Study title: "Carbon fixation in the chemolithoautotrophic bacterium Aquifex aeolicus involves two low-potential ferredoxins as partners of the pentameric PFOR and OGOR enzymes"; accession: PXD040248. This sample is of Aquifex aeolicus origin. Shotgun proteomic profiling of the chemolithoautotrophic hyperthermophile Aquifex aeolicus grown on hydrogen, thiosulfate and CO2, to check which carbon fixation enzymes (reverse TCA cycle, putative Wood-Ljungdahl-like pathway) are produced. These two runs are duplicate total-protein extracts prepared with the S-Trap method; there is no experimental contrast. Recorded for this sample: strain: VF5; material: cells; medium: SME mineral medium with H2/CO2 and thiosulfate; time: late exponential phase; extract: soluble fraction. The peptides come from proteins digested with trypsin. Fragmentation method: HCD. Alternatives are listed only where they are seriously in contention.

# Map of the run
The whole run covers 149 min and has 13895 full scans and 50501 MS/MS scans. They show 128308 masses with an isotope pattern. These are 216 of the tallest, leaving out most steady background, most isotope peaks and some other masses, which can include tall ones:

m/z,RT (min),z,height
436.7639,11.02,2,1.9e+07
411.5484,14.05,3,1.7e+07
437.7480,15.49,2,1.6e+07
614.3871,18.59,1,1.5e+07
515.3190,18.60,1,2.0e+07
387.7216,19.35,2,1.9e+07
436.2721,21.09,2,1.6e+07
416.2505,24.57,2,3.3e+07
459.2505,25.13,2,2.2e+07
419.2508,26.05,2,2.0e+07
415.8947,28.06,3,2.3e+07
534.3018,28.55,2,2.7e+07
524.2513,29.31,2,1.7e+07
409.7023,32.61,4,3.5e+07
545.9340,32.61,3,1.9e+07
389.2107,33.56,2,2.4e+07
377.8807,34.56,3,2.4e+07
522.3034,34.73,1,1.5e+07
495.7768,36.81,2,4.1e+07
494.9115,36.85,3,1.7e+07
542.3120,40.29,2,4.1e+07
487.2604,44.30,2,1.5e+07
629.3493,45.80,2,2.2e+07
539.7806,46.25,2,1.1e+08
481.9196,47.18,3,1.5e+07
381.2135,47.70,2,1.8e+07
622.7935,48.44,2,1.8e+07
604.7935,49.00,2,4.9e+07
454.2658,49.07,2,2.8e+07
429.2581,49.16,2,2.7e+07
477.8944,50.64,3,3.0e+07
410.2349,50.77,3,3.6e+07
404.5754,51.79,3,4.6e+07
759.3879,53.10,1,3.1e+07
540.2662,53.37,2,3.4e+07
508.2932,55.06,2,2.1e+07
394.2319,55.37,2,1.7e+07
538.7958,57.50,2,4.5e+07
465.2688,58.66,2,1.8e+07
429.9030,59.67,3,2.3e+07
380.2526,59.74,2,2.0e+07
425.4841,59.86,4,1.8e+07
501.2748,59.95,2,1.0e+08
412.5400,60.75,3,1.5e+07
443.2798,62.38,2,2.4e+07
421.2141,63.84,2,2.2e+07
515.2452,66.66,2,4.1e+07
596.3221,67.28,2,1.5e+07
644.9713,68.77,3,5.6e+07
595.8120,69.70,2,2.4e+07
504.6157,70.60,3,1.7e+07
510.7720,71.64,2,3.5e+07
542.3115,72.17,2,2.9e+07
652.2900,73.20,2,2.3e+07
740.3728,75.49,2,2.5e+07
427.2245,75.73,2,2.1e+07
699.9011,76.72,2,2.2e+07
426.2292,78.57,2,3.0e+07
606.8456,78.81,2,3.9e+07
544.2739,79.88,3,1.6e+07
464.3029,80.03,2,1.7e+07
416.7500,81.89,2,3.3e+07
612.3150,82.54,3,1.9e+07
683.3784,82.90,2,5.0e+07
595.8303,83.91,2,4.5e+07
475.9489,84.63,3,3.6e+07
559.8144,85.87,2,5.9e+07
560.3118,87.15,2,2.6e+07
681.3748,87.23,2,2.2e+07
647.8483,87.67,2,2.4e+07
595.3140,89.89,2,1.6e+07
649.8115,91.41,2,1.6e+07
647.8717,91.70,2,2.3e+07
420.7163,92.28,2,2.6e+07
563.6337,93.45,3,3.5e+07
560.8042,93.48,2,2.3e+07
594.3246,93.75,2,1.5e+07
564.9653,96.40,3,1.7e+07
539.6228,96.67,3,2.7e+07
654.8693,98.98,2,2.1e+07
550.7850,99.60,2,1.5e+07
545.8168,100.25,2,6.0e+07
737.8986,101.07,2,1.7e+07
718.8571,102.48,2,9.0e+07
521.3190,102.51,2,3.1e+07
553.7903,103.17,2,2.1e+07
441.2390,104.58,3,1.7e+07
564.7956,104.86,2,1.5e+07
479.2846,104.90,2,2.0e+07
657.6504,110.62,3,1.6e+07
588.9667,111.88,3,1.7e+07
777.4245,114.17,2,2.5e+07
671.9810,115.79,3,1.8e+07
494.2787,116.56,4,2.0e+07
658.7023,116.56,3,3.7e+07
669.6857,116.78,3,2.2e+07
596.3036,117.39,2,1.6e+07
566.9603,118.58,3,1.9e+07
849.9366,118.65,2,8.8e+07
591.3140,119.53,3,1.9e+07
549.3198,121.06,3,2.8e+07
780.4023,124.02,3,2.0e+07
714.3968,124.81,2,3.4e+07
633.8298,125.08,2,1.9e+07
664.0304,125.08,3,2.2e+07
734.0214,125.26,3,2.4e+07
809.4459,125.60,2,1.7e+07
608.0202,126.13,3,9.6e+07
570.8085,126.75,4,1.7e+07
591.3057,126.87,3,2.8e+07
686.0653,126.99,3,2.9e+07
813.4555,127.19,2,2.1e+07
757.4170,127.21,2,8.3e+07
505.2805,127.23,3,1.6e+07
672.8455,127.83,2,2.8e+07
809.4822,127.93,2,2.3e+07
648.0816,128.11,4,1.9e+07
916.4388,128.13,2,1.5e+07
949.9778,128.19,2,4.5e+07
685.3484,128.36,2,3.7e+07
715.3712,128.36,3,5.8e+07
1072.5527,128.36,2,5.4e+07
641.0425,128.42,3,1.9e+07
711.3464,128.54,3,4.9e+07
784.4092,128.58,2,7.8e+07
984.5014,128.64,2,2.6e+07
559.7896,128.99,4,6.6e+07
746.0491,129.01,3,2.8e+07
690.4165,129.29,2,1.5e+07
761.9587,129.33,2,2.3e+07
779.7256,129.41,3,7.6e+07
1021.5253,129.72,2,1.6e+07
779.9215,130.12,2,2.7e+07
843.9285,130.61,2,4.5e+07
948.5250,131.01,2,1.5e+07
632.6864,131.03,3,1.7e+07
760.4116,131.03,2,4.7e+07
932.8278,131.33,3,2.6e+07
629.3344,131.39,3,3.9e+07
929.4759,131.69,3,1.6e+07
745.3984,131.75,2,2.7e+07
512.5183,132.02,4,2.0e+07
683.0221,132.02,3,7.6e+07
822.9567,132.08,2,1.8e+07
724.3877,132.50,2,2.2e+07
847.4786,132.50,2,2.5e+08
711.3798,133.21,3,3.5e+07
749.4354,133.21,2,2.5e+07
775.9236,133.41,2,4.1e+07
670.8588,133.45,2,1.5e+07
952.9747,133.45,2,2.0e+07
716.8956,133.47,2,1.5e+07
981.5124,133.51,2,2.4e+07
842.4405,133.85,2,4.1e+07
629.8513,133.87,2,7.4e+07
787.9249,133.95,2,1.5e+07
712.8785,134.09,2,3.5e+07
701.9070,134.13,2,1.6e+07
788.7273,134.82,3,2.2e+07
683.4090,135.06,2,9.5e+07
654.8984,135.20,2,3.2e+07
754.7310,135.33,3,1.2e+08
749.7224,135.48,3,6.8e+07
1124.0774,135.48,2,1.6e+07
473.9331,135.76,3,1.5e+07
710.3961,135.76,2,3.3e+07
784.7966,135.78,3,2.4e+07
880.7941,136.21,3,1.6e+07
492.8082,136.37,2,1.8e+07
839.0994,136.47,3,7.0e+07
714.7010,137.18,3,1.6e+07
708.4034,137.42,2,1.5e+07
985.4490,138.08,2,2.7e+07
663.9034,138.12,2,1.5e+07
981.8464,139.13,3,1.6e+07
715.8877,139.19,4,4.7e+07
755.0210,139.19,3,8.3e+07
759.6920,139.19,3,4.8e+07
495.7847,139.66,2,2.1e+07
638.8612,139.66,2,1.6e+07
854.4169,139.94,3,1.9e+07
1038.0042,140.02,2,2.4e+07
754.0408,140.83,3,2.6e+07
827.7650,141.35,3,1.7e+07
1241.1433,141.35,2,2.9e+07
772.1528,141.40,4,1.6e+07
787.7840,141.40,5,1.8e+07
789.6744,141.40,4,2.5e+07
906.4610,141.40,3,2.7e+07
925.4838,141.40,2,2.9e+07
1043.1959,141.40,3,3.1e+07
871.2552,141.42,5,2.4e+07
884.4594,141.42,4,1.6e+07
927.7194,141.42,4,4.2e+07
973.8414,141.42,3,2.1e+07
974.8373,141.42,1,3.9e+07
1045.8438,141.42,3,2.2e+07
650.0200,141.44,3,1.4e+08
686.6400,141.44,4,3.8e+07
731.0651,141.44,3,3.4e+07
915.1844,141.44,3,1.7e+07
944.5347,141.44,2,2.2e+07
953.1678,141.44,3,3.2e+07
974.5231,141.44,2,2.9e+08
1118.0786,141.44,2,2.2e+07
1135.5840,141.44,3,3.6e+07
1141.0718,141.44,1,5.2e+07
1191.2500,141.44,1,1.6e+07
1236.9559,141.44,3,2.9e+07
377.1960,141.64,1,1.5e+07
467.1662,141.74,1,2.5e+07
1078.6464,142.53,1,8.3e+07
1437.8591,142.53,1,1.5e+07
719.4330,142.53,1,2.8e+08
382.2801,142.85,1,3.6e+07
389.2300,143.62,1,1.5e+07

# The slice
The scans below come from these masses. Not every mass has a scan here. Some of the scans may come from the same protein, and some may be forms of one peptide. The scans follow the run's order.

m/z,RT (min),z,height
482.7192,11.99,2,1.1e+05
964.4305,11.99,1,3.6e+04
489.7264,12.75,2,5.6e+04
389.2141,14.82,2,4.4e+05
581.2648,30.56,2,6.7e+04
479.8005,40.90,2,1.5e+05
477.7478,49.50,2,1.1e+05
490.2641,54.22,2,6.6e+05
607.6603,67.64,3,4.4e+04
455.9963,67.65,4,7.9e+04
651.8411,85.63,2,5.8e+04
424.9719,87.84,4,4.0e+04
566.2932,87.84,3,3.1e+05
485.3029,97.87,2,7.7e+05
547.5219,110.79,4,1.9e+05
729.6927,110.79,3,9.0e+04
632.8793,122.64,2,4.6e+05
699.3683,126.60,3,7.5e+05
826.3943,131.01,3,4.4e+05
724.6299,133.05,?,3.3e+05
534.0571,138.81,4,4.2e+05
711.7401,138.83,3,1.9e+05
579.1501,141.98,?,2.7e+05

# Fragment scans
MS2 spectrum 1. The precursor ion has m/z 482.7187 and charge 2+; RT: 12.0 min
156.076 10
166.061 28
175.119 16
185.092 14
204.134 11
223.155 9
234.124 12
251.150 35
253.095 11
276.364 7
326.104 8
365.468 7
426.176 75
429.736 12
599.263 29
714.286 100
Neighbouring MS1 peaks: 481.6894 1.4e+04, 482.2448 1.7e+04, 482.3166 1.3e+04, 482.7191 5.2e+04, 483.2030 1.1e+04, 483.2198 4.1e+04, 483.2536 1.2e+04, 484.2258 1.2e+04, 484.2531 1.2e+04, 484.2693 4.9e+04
Peak identities: y1 +R = 175.119 | y4 +TC[+57.0215]Y = 599.263 | y5 +D = 714.286 | y6 2+ +H = 426.176 | b2 +IH = 251.150 | a2 = 223.155 | internal HD = 253.095
Rank 1: IHDTC[+57.0215]YR (99%)
Source protein: Hydrogenase small subunit (mbhS1, O66894)

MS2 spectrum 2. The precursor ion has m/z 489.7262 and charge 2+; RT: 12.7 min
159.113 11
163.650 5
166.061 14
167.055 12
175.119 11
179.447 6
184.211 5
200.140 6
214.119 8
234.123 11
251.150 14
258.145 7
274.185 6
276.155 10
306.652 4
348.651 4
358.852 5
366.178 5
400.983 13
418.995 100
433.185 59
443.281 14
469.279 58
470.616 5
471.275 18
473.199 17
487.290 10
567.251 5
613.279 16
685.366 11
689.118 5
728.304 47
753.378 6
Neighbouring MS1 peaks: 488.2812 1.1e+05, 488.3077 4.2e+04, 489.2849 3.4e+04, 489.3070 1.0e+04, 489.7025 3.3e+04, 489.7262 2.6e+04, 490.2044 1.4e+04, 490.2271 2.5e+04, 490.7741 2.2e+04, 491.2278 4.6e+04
Relative to scan 1, the neutral mass is about 14.01 Da heavier. Recurring here: scan 1's b2 and y1. Shifted by that mass, divided by the ion's charge: that scan's y4 to 613.279, y5 to 728.304, y6 2+ to 433.185.
Peak identities: y1 +R = 175.119 | y4 +TC[+71.0371]Y = 613.279 | y5 +D = 728.304 | y6 2+ +H = 433.185 | b2 +IH = 251.150 | b3 +D = 366.178
Rank 1: IHDTC[+71.0371]YR (70%) / none of these (30%)
Source protein: Hydrogenase small subunit (mbhS1, O66894), if the peptide is right

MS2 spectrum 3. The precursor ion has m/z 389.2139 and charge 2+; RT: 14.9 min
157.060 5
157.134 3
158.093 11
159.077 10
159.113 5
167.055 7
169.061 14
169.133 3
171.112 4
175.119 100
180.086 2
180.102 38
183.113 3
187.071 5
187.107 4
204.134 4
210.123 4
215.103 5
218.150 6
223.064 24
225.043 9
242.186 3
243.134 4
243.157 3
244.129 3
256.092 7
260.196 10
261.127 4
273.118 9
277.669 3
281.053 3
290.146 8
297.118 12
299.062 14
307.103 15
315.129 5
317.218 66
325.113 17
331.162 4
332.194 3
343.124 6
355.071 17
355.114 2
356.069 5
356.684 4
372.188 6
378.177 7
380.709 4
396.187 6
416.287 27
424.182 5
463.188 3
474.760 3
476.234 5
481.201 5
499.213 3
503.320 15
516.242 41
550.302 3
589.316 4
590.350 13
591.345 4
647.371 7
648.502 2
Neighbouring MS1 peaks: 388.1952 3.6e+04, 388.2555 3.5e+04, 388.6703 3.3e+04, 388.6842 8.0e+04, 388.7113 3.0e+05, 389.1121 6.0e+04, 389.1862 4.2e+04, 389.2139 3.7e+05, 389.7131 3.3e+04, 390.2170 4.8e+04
Peak identities: y2 +LK = 260.196 | y3 +G = 317.218 | y4 +V = 416.287 | y5 +S = 503.320 | y6 +S = 590.350 | y7 +G = 647.371 | b2 +EG = 187.071 | y2-H2O = 242.186 | y5-H2O 2+ = 243.157 | b2-H2O = 169.061 | b3-H2O = 256.092 | b4-H2O = 343.124 | b6-H2O = 499.213 | a2 = 159.077 | internal SVG = 244.129 | internal GSSV = 331.162
Rank 1: EGSSVGLK with an M+1 precursor (99%)
Source protein: D-alanine--D-alanine ligase (ddl, O66806)

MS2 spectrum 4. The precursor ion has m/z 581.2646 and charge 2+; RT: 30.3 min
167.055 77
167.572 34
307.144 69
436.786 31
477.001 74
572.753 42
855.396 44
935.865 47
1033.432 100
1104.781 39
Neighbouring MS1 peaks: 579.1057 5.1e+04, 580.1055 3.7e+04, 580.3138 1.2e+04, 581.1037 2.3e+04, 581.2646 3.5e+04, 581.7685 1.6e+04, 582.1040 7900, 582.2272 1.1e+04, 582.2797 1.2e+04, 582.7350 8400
Peak identities: y2 +C[+57.0215]K = 307.144 | y8 = 1033.432 | b7 = 855.396 | prec-NH3 2+ = 572.753
Rank 1: KGVYDYEC[+57.0215]K (55%) / none of these (45%)
Source protein: D-alanine--D-alanine ligase (ddl, O66806), if the peptide is right

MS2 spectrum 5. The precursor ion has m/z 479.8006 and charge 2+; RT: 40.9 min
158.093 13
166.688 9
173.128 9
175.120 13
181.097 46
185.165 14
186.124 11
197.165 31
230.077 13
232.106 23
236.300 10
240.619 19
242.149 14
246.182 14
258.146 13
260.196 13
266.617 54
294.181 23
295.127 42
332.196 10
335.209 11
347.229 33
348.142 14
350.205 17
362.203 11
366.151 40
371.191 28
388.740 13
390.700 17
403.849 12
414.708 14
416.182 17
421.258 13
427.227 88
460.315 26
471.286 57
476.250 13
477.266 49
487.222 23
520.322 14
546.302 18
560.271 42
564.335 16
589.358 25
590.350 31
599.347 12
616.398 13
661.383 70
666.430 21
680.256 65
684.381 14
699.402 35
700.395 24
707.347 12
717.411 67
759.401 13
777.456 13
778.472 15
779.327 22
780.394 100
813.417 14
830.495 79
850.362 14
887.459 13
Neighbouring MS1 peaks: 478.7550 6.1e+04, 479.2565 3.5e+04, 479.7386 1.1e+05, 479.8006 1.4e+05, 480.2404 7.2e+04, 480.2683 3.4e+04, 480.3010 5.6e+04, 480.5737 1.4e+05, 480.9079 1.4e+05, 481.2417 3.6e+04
Peak identities: y2 +LK = 260.196 | y3 +S = 347.229 | y4 +I = 460.315 | y5 +E = 589.358 | y6 +Q = 717.411 | y7 +L = 830.495 | b6 = 699.402 | b6 2+ = 350.205 | prec-NH3 2+ = 471.286 | internal LQE = 371.191
Rank 1: KLQEISLK (99%)
Source protein: D-alanine--D-alanine ligase (ddl, O66806)
Another precursor seems to contribute: HNNPC[+57.0215]GVALGSSVK [z=3] - y2 = 246.182 | b3 = 366.151 | y5 = 477.266 | y6 = 590.350 | y7 = 661.383 | b6 = 680.256 | b7 = 779.327 | b8 = 850.362

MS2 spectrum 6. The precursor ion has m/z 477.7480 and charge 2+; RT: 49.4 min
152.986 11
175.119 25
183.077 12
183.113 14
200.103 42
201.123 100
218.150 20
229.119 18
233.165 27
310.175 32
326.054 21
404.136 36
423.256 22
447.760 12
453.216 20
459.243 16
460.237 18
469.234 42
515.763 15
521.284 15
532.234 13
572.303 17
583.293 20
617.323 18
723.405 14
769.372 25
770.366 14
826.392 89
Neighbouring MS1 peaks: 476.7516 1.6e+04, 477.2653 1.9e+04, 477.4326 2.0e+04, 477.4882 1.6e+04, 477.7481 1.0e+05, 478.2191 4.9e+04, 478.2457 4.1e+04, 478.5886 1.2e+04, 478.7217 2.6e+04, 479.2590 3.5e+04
Peak identities: y2 +YK = 310.175 | y3 +L = 423.256 | y4 +C[+57.0215] = 583.293 | y5 +W = 769.372 | y6 +G = 826.392 | b4 = 532.234 | prec-NH3 2+ = 469.234 | internal GWC[+57.0215] = 404.136
Rank 1: KGWC[+57.0215]LYK (99%)
Source protein: Hydrogenase small subunit (mbhS1, O66894)

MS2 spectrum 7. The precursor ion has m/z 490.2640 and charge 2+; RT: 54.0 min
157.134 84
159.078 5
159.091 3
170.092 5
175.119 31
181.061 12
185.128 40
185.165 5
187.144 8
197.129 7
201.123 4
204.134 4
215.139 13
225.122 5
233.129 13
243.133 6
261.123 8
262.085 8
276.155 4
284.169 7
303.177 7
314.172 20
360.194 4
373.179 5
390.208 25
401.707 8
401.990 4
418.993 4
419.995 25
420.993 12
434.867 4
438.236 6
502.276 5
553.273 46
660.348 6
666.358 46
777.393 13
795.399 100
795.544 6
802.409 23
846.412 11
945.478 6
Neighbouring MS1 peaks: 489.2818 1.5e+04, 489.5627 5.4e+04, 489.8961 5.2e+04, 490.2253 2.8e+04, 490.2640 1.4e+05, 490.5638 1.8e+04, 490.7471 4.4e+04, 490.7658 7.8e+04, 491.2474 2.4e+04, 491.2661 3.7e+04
Peak identities: y1 +R = 175.119 | y2 +Q = 303.177 | y3 +S = 390.208 | y4 +Y = 553.273 | y5 +L = 666.358 | y6 +E = 795.399 | b2 +AI = 185.128 | b3 +E = 314.172 | y3-NH3 = 373.179 | y6-H2O = 777.393 | a2 = 157.134 | internal IE-CO = 215.139 | internal IE-H2O = 225.122 | internal IE = 243.133
Rank 1: AIELYSQR (99%)
Source protein: Methionine aminopeptidase (map, O66489)

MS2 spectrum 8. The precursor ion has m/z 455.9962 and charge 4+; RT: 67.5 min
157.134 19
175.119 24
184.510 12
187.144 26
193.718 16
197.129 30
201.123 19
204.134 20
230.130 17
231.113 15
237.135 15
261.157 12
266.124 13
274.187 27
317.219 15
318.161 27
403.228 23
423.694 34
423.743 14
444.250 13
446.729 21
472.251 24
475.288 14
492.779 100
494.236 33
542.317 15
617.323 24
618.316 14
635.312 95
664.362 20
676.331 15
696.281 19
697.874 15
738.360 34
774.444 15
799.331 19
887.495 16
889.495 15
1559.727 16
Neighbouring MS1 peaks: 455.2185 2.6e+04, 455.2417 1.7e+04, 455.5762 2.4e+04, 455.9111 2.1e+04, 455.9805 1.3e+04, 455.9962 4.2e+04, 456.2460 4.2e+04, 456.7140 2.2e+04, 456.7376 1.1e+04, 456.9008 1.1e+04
Peak identities: y2 +GK = 204.134 | y3 +I = 317.219 | y8 = 887.495 | y8 2+ = 444.250 | y9 2+ +P = 492.779 | y10 2+ +V = 542.317 | y12 2+ +PF = 664.362 | b2 +VH = 237.135 | b4 +QE = 494.236 | b6 +PF = 738.360
Rank 1: VHQEPFVPNNVKDIGK (90%)
Source protein: Methionine aminopeptidase (map, O66489)

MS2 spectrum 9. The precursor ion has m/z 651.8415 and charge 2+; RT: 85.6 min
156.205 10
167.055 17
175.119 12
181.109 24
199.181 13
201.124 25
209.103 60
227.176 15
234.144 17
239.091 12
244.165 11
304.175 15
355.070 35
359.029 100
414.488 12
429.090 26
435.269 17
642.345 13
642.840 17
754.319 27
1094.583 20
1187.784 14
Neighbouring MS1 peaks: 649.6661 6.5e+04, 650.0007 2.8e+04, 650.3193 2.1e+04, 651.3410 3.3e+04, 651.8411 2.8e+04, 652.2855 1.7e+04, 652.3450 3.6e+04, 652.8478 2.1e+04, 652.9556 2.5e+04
Peak identities: nothing assigned
Rank 1: not identified

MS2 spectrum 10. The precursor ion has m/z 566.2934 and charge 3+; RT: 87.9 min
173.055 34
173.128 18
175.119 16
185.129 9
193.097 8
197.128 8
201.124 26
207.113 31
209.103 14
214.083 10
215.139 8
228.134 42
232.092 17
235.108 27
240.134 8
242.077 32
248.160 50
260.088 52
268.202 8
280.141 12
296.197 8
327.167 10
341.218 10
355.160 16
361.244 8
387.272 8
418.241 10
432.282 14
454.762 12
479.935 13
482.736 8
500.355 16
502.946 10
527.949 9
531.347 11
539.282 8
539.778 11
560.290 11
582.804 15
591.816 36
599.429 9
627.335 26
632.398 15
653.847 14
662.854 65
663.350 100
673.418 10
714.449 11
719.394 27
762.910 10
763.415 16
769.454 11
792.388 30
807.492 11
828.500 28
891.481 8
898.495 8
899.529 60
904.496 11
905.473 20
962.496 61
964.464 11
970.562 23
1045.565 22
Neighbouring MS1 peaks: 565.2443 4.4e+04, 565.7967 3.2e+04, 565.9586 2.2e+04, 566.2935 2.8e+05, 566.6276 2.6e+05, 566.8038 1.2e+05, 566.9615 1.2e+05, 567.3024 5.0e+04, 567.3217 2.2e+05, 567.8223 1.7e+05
Peak identities: y2 +TK = 248.160 | y3 +I = 361.244 | y4 +A = 432.282 | y5 +V = 531.347 | y6 +T = 632.398 | y7 +H = 769.454 | y8 +E = 898.495 | y9 +F = 1045.565 | y10 2+ +H = 591.816 | y11 2+ +A = 627.335 | y12 2+ +A = 662.854 | y13 2+ +L = 719.394 | y13 3+ = 479.935 | y14 2+ +S = 762.910 | y15 3+ +G = 527.949 | b2 +DG = 173.055 | b3 +S = 260.088 | y12-H2O 2+ = 653.847 | b3-H2O = 242.077 | b4-H2O = 355.160 | a3 = 232.092 | prec-H2O 3+ = 560.290 | internal AAH = 280.141 | y12 2+ M+1 = 663.350 | y14 2+ M+1 = 763.415
Rank 1: DGSLAAHFEHTVAITK (99%)
Source protein: Methionine aminopeptidase (map, O66489)

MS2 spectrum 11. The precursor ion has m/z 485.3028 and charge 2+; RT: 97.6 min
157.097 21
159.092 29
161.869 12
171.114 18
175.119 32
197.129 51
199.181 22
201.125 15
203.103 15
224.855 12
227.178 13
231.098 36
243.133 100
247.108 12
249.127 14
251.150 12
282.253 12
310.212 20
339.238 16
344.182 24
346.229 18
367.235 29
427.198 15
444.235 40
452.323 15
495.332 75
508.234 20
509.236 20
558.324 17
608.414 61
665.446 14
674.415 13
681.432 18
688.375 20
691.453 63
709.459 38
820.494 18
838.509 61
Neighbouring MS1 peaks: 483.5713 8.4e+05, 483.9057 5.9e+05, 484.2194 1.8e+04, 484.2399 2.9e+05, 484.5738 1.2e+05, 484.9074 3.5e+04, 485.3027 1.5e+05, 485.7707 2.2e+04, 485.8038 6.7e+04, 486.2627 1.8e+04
Peak identities: b5 = 495.332 | b6 +L = 608.414 | b7 +T = 709.459 | b8 +E = 838.509 | y2-H2O = 243.133 | y3-H2O = 344.182 | b7-H2O = 691.453 | b7-H2O 2+ = 346.229 | b8-H2O = 820.494 | internal PV = 197.129 | internal TE-CO = 203.103 | internal TE = 231.098 | internal PVI = 310.212 | internal GPVI = 367.235
Rank 1: KGPVILTEL (95%)
Source protein: Methionine aminopeptidase (map, O66489)

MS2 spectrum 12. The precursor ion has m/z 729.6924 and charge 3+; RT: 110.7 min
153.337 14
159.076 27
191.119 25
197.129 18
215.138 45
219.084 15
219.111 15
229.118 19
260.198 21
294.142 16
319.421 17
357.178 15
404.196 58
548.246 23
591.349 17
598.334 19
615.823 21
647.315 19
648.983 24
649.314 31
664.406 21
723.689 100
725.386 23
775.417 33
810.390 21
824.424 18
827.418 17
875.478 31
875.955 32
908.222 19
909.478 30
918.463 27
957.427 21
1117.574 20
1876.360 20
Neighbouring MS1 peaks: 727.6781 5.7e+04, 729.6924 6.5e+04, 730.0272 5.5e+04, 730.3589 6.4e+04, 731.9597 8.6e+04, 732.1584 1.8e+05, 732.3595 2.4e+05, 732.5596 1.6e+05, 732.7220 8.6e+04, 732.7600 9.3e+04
Peak identities: y3 +PC[+57.0215]K = 404.196 | y10 2+ = 615.823 | y16 3+ = 648.983 | b4 2+ = 219.111 | b8 = 957.427 | b5-H2O = 548.246 | b6-H2O = 647.315 | a2 = 215.138 | prec-H2O 3+ = 723.689 | y16 3+ M+1 = 649.314
Rank 1: ELGHEVYELDLDKELPC[+57.0215]K (60%) / none of these (40%)
Source protein: D-alanine--D-alanine ligase (ddl, O66806), if the peptide is right

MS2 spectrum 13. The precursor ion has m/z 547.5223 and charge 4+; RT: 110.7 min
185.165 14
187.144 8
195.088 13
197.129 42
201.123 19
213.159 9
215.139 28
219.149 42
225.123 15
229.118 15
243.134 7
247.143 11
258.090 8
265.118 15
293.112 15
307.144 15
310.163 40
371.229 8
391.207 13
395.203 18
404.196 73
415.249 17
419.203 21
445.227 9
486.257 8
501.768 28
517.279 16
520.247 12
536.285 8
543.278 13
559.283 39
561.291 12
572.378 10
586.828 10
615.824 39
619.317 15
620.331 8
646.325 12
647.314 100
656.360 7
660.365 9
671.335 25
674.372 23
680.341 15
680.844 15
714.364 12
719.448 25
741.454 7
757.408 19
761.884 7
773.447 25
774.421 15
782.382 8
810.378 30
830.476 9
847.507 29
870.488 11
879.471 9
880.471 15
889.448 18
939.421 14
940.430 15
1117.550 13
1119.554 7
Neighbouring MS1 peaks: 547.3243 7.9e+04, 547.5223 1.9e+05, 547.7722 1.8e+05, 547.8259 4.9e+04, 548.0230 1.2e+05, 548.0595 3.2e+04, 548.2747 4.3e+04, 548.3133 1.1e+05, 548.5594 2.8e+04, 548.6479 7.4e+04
Peak identities: y2 +C[+57.0215]K = 307.144 | y3 +P = 404.196 | y4 +L = 517.279 | y5 +E = 646.325 | y6 +K = 774.421 | y7 +D = 889.448 | y7 2+ = 445.227 | y8 2+ +L = 501.768 | y9 +D = 1117.550 | y9 2+ = 559.283 | y10 2+ +L = 615.824 | y11 2+ +E = 680.341 | y12 2+ +Y = 761.884 | b2 +EL = 243.134 | y11-H2O 2+ = 671.335 | b2-H2O = 225.123 | b4-H2O = 419.203 | b6-H2O = 647.314 | b7-H2O = 810.378 | b8-H2O = 939.421 | a2 = 215.139 | internal GH = 195.088 | internal EV-CO = 201.123 | internal EV = 229.118 | internal PC[+57.0215] = 258.090 | internal YE-CO = 265.118 | internal YE = 293.112 | internal KEL = 371.229 | internal LDKE = 486.257 | y11 2+ M+1 = 680.844 | b8-H2O M+1 = 940.430
Rank 1: ELGHEVYELDLDKELPC[+57.0215]K (99%)
Source protein: D-alanine--D-alanine ligase (ddl, O66806)

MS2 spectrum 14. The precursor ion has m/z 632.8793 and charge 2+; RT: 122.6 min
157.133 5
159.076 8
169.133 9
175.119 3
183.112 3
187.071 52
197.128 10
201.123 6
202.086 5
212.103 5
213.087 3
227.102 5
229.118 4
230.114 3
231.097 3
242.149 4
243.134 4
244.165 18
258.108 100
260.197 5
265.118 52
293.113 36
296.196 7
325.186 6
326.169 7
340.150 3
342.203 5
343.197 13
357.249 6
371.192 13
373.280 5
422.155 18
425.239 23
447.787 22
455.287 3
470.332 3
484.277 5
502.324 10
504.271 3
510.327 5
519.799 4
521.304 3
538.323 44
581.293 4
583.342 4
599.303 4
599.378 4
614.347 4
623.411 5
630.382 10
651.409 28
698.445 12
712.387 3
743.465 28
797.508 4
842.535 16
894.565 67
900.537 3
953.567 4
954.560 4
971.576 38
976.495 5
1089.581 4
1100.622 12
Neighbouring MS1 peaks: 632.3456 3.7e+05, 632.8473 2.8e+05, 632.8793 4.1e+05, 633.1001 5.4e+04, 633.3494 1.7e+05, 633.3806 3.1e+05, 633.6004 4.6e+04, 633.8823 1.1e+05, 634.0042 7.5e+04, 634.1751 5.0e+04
Peak identities: y2 +PK = 244.165 | y3 +I = 357.249 | y4 +I = 470.332 | y5 +E = 599.378 | y6 +V = 698.445 | y7 +V = 797.508 | y8 +P = 894.565 | y8 2+ = 447.787 | b2 +GE = 187.071 | b3 +A = 258.108 | b4 +L = 371.192 | a2 = 159.076 | a3 = 230.114 | a4 = 343.197 | internal PVV = 296.196 | internal VEI = 342.203 | internal PVVE = 425.239 | internal VEII = 455.287 | internal PVVEI = 538.323 | internal PVVEII = 651.409
Rank 1: GEALPVVEIIPK (99%)
Source protein: D-alanine--D-alanine ligase (ddl, O66806)
Another precursor seems to contribute: YEEVLQELIK [z=2] - y2 = 260.197 | b2 = 293.113 | y3 = 373.280 | b3 = 422.155 | y4 = 502.324 | y5 = 630.382 | y6 = 743.465 | y7 = 842.535 | y8 = 971.576 | y9 = 1100.622

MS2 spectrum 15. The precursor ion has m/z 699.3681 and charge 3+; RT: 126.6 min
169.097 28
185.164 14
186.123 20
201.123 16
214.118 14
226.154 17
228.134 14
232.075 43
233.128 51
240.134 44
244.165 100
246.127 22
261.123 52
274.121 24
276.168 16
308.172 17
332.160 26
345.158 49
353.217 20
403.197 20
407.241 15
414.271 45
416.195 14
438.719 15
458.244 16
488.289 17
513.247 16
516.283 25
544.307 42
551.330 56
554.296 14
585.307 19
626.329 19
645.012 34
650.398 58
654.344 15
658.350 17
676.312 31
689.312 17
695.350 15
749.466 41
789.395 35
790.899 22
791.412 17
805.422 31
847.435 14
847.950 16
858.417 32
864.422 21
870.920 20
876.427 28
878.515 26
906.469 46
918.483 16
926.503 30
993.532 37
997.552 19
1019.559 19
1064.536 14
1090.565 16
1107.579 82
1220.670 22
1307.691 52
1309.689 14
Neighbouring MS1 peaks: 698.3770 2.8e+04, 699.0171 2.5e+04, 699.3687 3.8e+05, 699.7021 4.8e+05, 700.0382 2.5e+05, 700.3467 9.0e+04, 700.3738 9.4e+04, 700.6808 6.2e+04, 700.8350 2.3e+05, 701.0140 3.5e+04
Peak identities: y2 +PK = 244.165 | y4 +GL = 414.271 | y5 +H = 551.330 | y5 2+ = 276.168 | y6 +V = 650.398 | y7 +V = 749.466 | y8 +E = 878.515 | y9 +D = 993.532 | y10 +N = 1107.579 | y10 2+ = 554.296 | y11 +I = 1220.670 | y12 +S = 1307.691 | y12 2+ = 654.344 | y14 2+ +C[+57.0215]I = 790.899 | y17 2+ +AAL = 918.483 | y18 3+ +P = 645.012 | b2 +YP = 261.123 | b3 +A = 332.160 | b4 +A = 403.197 | b5 +L = 516.283 | b6 +C[+57.0215] = 676.312 | b7 +I = 789.395 | b8 +S = 876.427 | y2-H2O = 226.154 | b8-H2O = 858.417 | a2 = 233.128 | a5 = 488.289 | internal PA = 169.097 | internal IS = 201.123 | internal IN = 228.134 | internal PAA = 240.134 | internal LC[+57.0215]-CO = 246.127 | internal LC[+57.0215] = 274.121 | internal HGL = 308.172 | internal ALC[+57.0215] = 345.158 | internal PAAL = 353.217 | internal VHGL = 407.241 | internal AALC[+57.0215] = 416.195 | internal ALC[+57.0215]I = 458.244 | internal PAALC[+57.0215] = 513.247 | internal PAALC[+57.0215]I = 626.329
Rank 1: YPAALC[+57.0215]ISINDEVVHGLPK (95%)
Source protein: Methionine aminopeptidase (map, O66489)

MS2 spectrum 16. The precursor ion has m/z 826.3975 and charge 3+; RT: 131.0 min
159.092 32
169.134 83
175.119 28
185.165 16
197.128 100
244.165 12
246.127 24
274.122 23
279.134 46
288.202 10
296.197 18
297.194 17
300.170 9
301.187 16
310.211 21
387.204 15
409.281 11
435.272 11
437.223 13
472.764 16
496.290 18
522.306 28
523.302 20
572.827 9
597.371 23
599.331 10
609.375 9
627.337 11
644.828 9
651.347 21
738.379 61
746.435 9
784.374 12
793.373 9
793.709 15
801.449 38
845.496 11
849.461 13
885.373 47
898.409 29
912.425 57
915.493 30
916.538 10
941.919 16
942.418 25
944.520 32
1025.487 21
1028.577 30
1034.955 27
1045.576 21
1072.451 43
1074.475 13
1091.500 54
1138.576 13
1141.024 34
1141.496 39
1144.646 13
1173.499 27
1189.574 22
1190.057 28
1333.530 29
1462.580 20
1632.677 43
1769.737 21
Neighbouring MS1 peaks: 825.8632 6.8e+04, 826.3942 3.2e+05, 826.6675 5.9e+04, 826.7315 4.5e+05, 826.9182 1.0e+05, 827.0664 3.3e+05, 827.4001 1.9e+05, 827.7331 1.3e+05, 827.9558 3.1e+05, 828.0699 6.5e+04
Peak identities: y1 +R = 175.119 | y2 +I = 288.202 | y3 +F = 435.272 | y4 +S = 522.306 | y5 +E = 651.347 | y6 +S = 738.379 | y7 +C[+71.0371] = 912.425 | y8 +C[+57.0215] = 1072.451 | y9 +T = 1173.499 | y10 +C[+57.0215] = 1333.530 | y11 +E = 1462.580 | y13 +GL = 1632.677 | y14 +H = 1769.737 | y14 2+ = 885.373 | y15 2+ +I = 941.919 | y16 2+ +W = 1034.955 | y17 2+ +L = 1091.500 | y18 2+ +V = 1141.024 | y19 2+ +P = 1189.574 | y19 3+ = 793.373 | b2 +VP = 197.128 | b3 +V = 296.197 | b4 +L = 409.281 | b7 +WIH = 845.496 | b10 +GLE = 1144.646 | b10 2+ = 572.827 | a2 = 169.134 | internal LW = 300.170 | internal PVL = 310.211 | internal PVLW = 496.290 | internal PVLWI = 609.375 | internal PVLWIH = 746.435 | Imm-W = 159.092 | y19 3+ M+1 = 793.709 | y15 2+ M+1 = 942.418
Rank 1: VPVLWIHGLEC[+57.0215]TC[+57.0215]C[+71.0371]SESFIR (90%)
Source protein: Hydrogenase small subunit (mbhS1, O66894)

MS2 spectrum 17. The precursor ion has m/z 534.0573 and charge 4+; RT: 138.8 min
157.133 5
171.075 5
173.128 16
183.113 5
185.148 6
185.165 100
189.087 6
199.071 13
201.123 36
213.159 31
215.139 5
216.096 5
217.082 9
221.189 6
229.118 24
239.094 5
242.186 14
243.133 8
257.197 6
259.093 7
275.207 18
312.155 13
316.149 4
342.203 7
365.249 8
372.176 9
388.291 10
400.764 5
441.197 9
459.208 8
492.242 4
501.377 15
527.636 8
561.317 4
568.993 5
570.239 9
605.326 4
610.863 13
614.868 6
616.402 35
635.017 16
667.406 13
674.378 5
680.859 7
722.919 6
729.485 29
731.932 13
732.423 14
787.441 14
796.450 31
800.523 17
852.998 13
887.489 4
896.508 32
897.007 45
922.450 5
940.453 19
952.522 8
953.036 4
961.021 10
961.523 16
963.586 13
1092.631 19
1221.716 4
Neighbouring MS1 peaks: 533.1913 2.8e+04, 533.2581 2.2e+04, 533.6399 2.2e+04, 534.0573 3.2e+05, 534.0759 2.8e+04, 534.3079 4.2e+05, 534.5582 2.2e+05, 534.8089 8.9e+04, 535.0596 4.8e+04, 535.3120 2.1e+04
Peak identities: y2 +KK = 275.207 | y3 +L = 388.291 | y4 +L = 501.377 | y5 +D = 616.402 | y6 +L = 729.485 | y6 2+ = 365.249 | y7 +A = 800.523 | y7 2+ = 400.764 | y8 +Y = 963.586 | y9 +E = 1092.631 | y10 2+ +K = 610.863 | y11 2+ +L = 667.406 | y12 2+ +E = 731.932 | y13 2+ +E = 796.450 | y14 2+ +L = 852.998 | y14 3+ = 568.993 | y15 2+ +S = 896.508 | y16 2+ +E = 961.021 | b2 +IV = 213.159 | b3 +E = 342.203 | y2-H2O = 257.197 | y12-H2O 2+ = 722.919 | y13-H2O 2+ = 787.441 | y15-H2O 2+ = 887.489 | y16-NH3 2+ = 952.522 | a2 = 185.165 | internal SL-CO = 173.128 | internal SL-H2O = 183.113 | internal ES-CO = 189.087 | internal ES-H2O = 199.071 | internal SL = 201.123 | internal LE-CO = 215.139 | internal ES = 217.082 | internal VE = 229.118 | internal LK = 242.186 | internal LE = 243.133 | internal EE = 259.093 | internal VES = 316.149 | internal LEE = 372.176 | internal ESLE = 459.208 | internal KEYA = 492.242 | y15 2+ M+1 = 897.007 | y16 2+ M+1 = 961.523
Rank 1: IVESLEELKEYALDLLKK (99%)
Source protein: D-alanine--D-alanine ligase (ddl, O66806)

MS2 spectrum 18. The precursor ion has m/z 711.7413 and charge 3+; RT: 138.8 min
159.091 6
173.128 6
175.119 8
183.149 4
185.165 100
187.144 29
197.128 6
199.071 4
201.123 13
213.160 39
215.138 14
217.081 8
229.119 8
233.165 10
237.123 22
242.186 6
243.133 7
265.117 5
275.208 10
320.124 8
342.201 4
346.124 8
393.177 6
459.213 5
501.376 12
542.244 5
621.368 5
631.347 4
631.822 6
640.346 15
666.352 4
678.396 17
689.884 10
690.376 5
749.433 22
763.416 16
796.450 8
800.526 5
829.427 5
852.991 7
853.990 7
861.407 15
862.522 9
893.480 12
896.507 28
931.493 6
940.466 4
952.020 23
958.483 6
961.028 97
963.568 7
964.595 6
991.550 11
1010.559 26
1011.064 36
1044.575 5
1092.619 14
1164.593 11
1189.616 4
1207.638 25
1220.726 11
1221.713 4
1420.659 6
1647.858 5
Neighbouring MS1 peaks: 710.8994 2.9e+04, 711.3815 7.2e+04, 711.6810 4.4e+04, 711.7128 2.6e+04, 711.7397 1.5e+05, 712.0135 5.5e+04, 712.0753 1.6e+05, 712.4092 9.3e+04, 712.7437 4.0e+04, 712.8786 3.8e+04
The same neutral mass as scan 17, at another charge and at about the same time. Shared peaks include scan 17's y2, y4, y7, y9, y13 2+, y14 2+, y15 2+ and y16 2+.
Peak identities: y2 +KK = 275.208 | y4 +LL = 501.376 | y7 +ALD = 800.526 | y9 +EY = 1092.619 | y10 +K = 1220.726 | y13 2+ +EEL = 796.450 | y14 2+ +L = 852.991 | y15 2+ +S = 896.507 | y16 2+ +E = 961.028 | y17 2+ +V = 1010.559 | b2 +IV = 213.160 | b3 +E = 342.201 | y16-H2O 2+ = 952.020 | a2 = 185.165 | internal SL-CO = 173.128 | internal ES-H2O = 199.071 | internal SL = 201.123 | internal ES = 217.081 | internal VE = 229.119 | internal LK = 242.186 | internal LE = 243.133 | y17 2+ M+1 = 1011.064
Rank 1: IVESLEELKEYALDLLKK (99%)
Source protein: D-alanine--D-alanine ligase (ddl, O66806)
Another precursor seems to contribute: TLSEEIAGYLGLR [z=2] - y1 = 175.119 | b2 = 215.138 | y5 = 621.368 | y6 = 678.396 | y7 = 749.433 | y9 = 991.550 | y11 = 1207.638

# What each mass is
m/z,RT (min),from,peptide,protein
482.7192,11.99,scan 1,IHDTC[+57.0215]YR,mbhS1
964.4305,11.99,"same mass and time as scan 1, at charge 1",IHDTC[+57.0215]YR,mbhS1
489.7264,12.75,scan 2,IHDTC[+71.0371]YR (uncertain),"mbhS1, if the peptide is right"
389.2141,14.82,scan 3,EGSSVGLK with an M+1 precursor,ddl
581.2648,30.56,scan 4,KGVYDYEC[+57.0215]K (uncertain),"ddl, if the peptide is right"
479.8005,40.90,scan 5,KLQEISLK,ddl
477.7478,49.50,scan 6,KGWC[+57.0215]LYK,mbhS1
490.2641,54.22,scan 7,AIELYSQR,map
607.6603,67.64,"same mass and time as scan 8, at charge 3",VHQEPFVPNNVKDIGK,map
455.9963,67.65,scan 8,VHQEPFVPNNVKDIGK,map
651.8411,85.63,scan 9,no label,-
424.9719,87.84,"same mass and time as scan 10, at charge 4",DGSLAAHFEHTVAITK,map
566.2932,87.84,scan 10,DGSLAAHFEHTVAITK,map
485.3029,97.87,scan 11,KGPVILTEL,map
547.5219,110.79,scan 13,ELGHEVYELDLDKELPC[+57.0215]K,ddl
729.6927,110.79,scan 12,ELGHEVYELDLDKELPC[+57.0215]K (uncertain),"ddl, if the peptide is right"
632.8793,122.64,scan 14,GEALPVVEIIPK,ddl
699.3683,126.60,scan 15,YPAALC[+57.0215]ISINDEVVHGLPK,map
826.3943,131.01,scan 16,VPVLWIHGLEC[+57.0215]TC[+57.0215]C[+71.0371]SESFIR,mbhS1
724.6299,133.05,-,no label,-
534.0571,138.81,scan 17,IVESLEELKEYALDLLKK,ddl
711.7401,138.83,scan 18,IVESLEELKEYALDLLKK,ddl
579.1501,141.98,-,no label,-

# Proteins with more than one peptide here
- Scans 1, 6 and 16: 3 peptides of Hydrogenase small subunit (mbhS1, O66894). These scans cover residues 49-68, 228-234 and 254-260 of its 353 residues. Scan 2 may belong here too.
- Scans 3, 5, 13, 14, 17 and 18: 5 peptides of D-alanine--D-alanine ligase (ddl, O66806). These scans cover residues 30-47, 138-163, 185-196 and 224-231 of its 291 residues. Scans 4 and 12 may belong here too.
- Scans 7, 8, 10, 11 and 15: 5 peptides of Methionine aminopeptidase (map, O66489). These scans cover residues 2-9, 70-88, 182-197 and 234-258 of its 258 residues.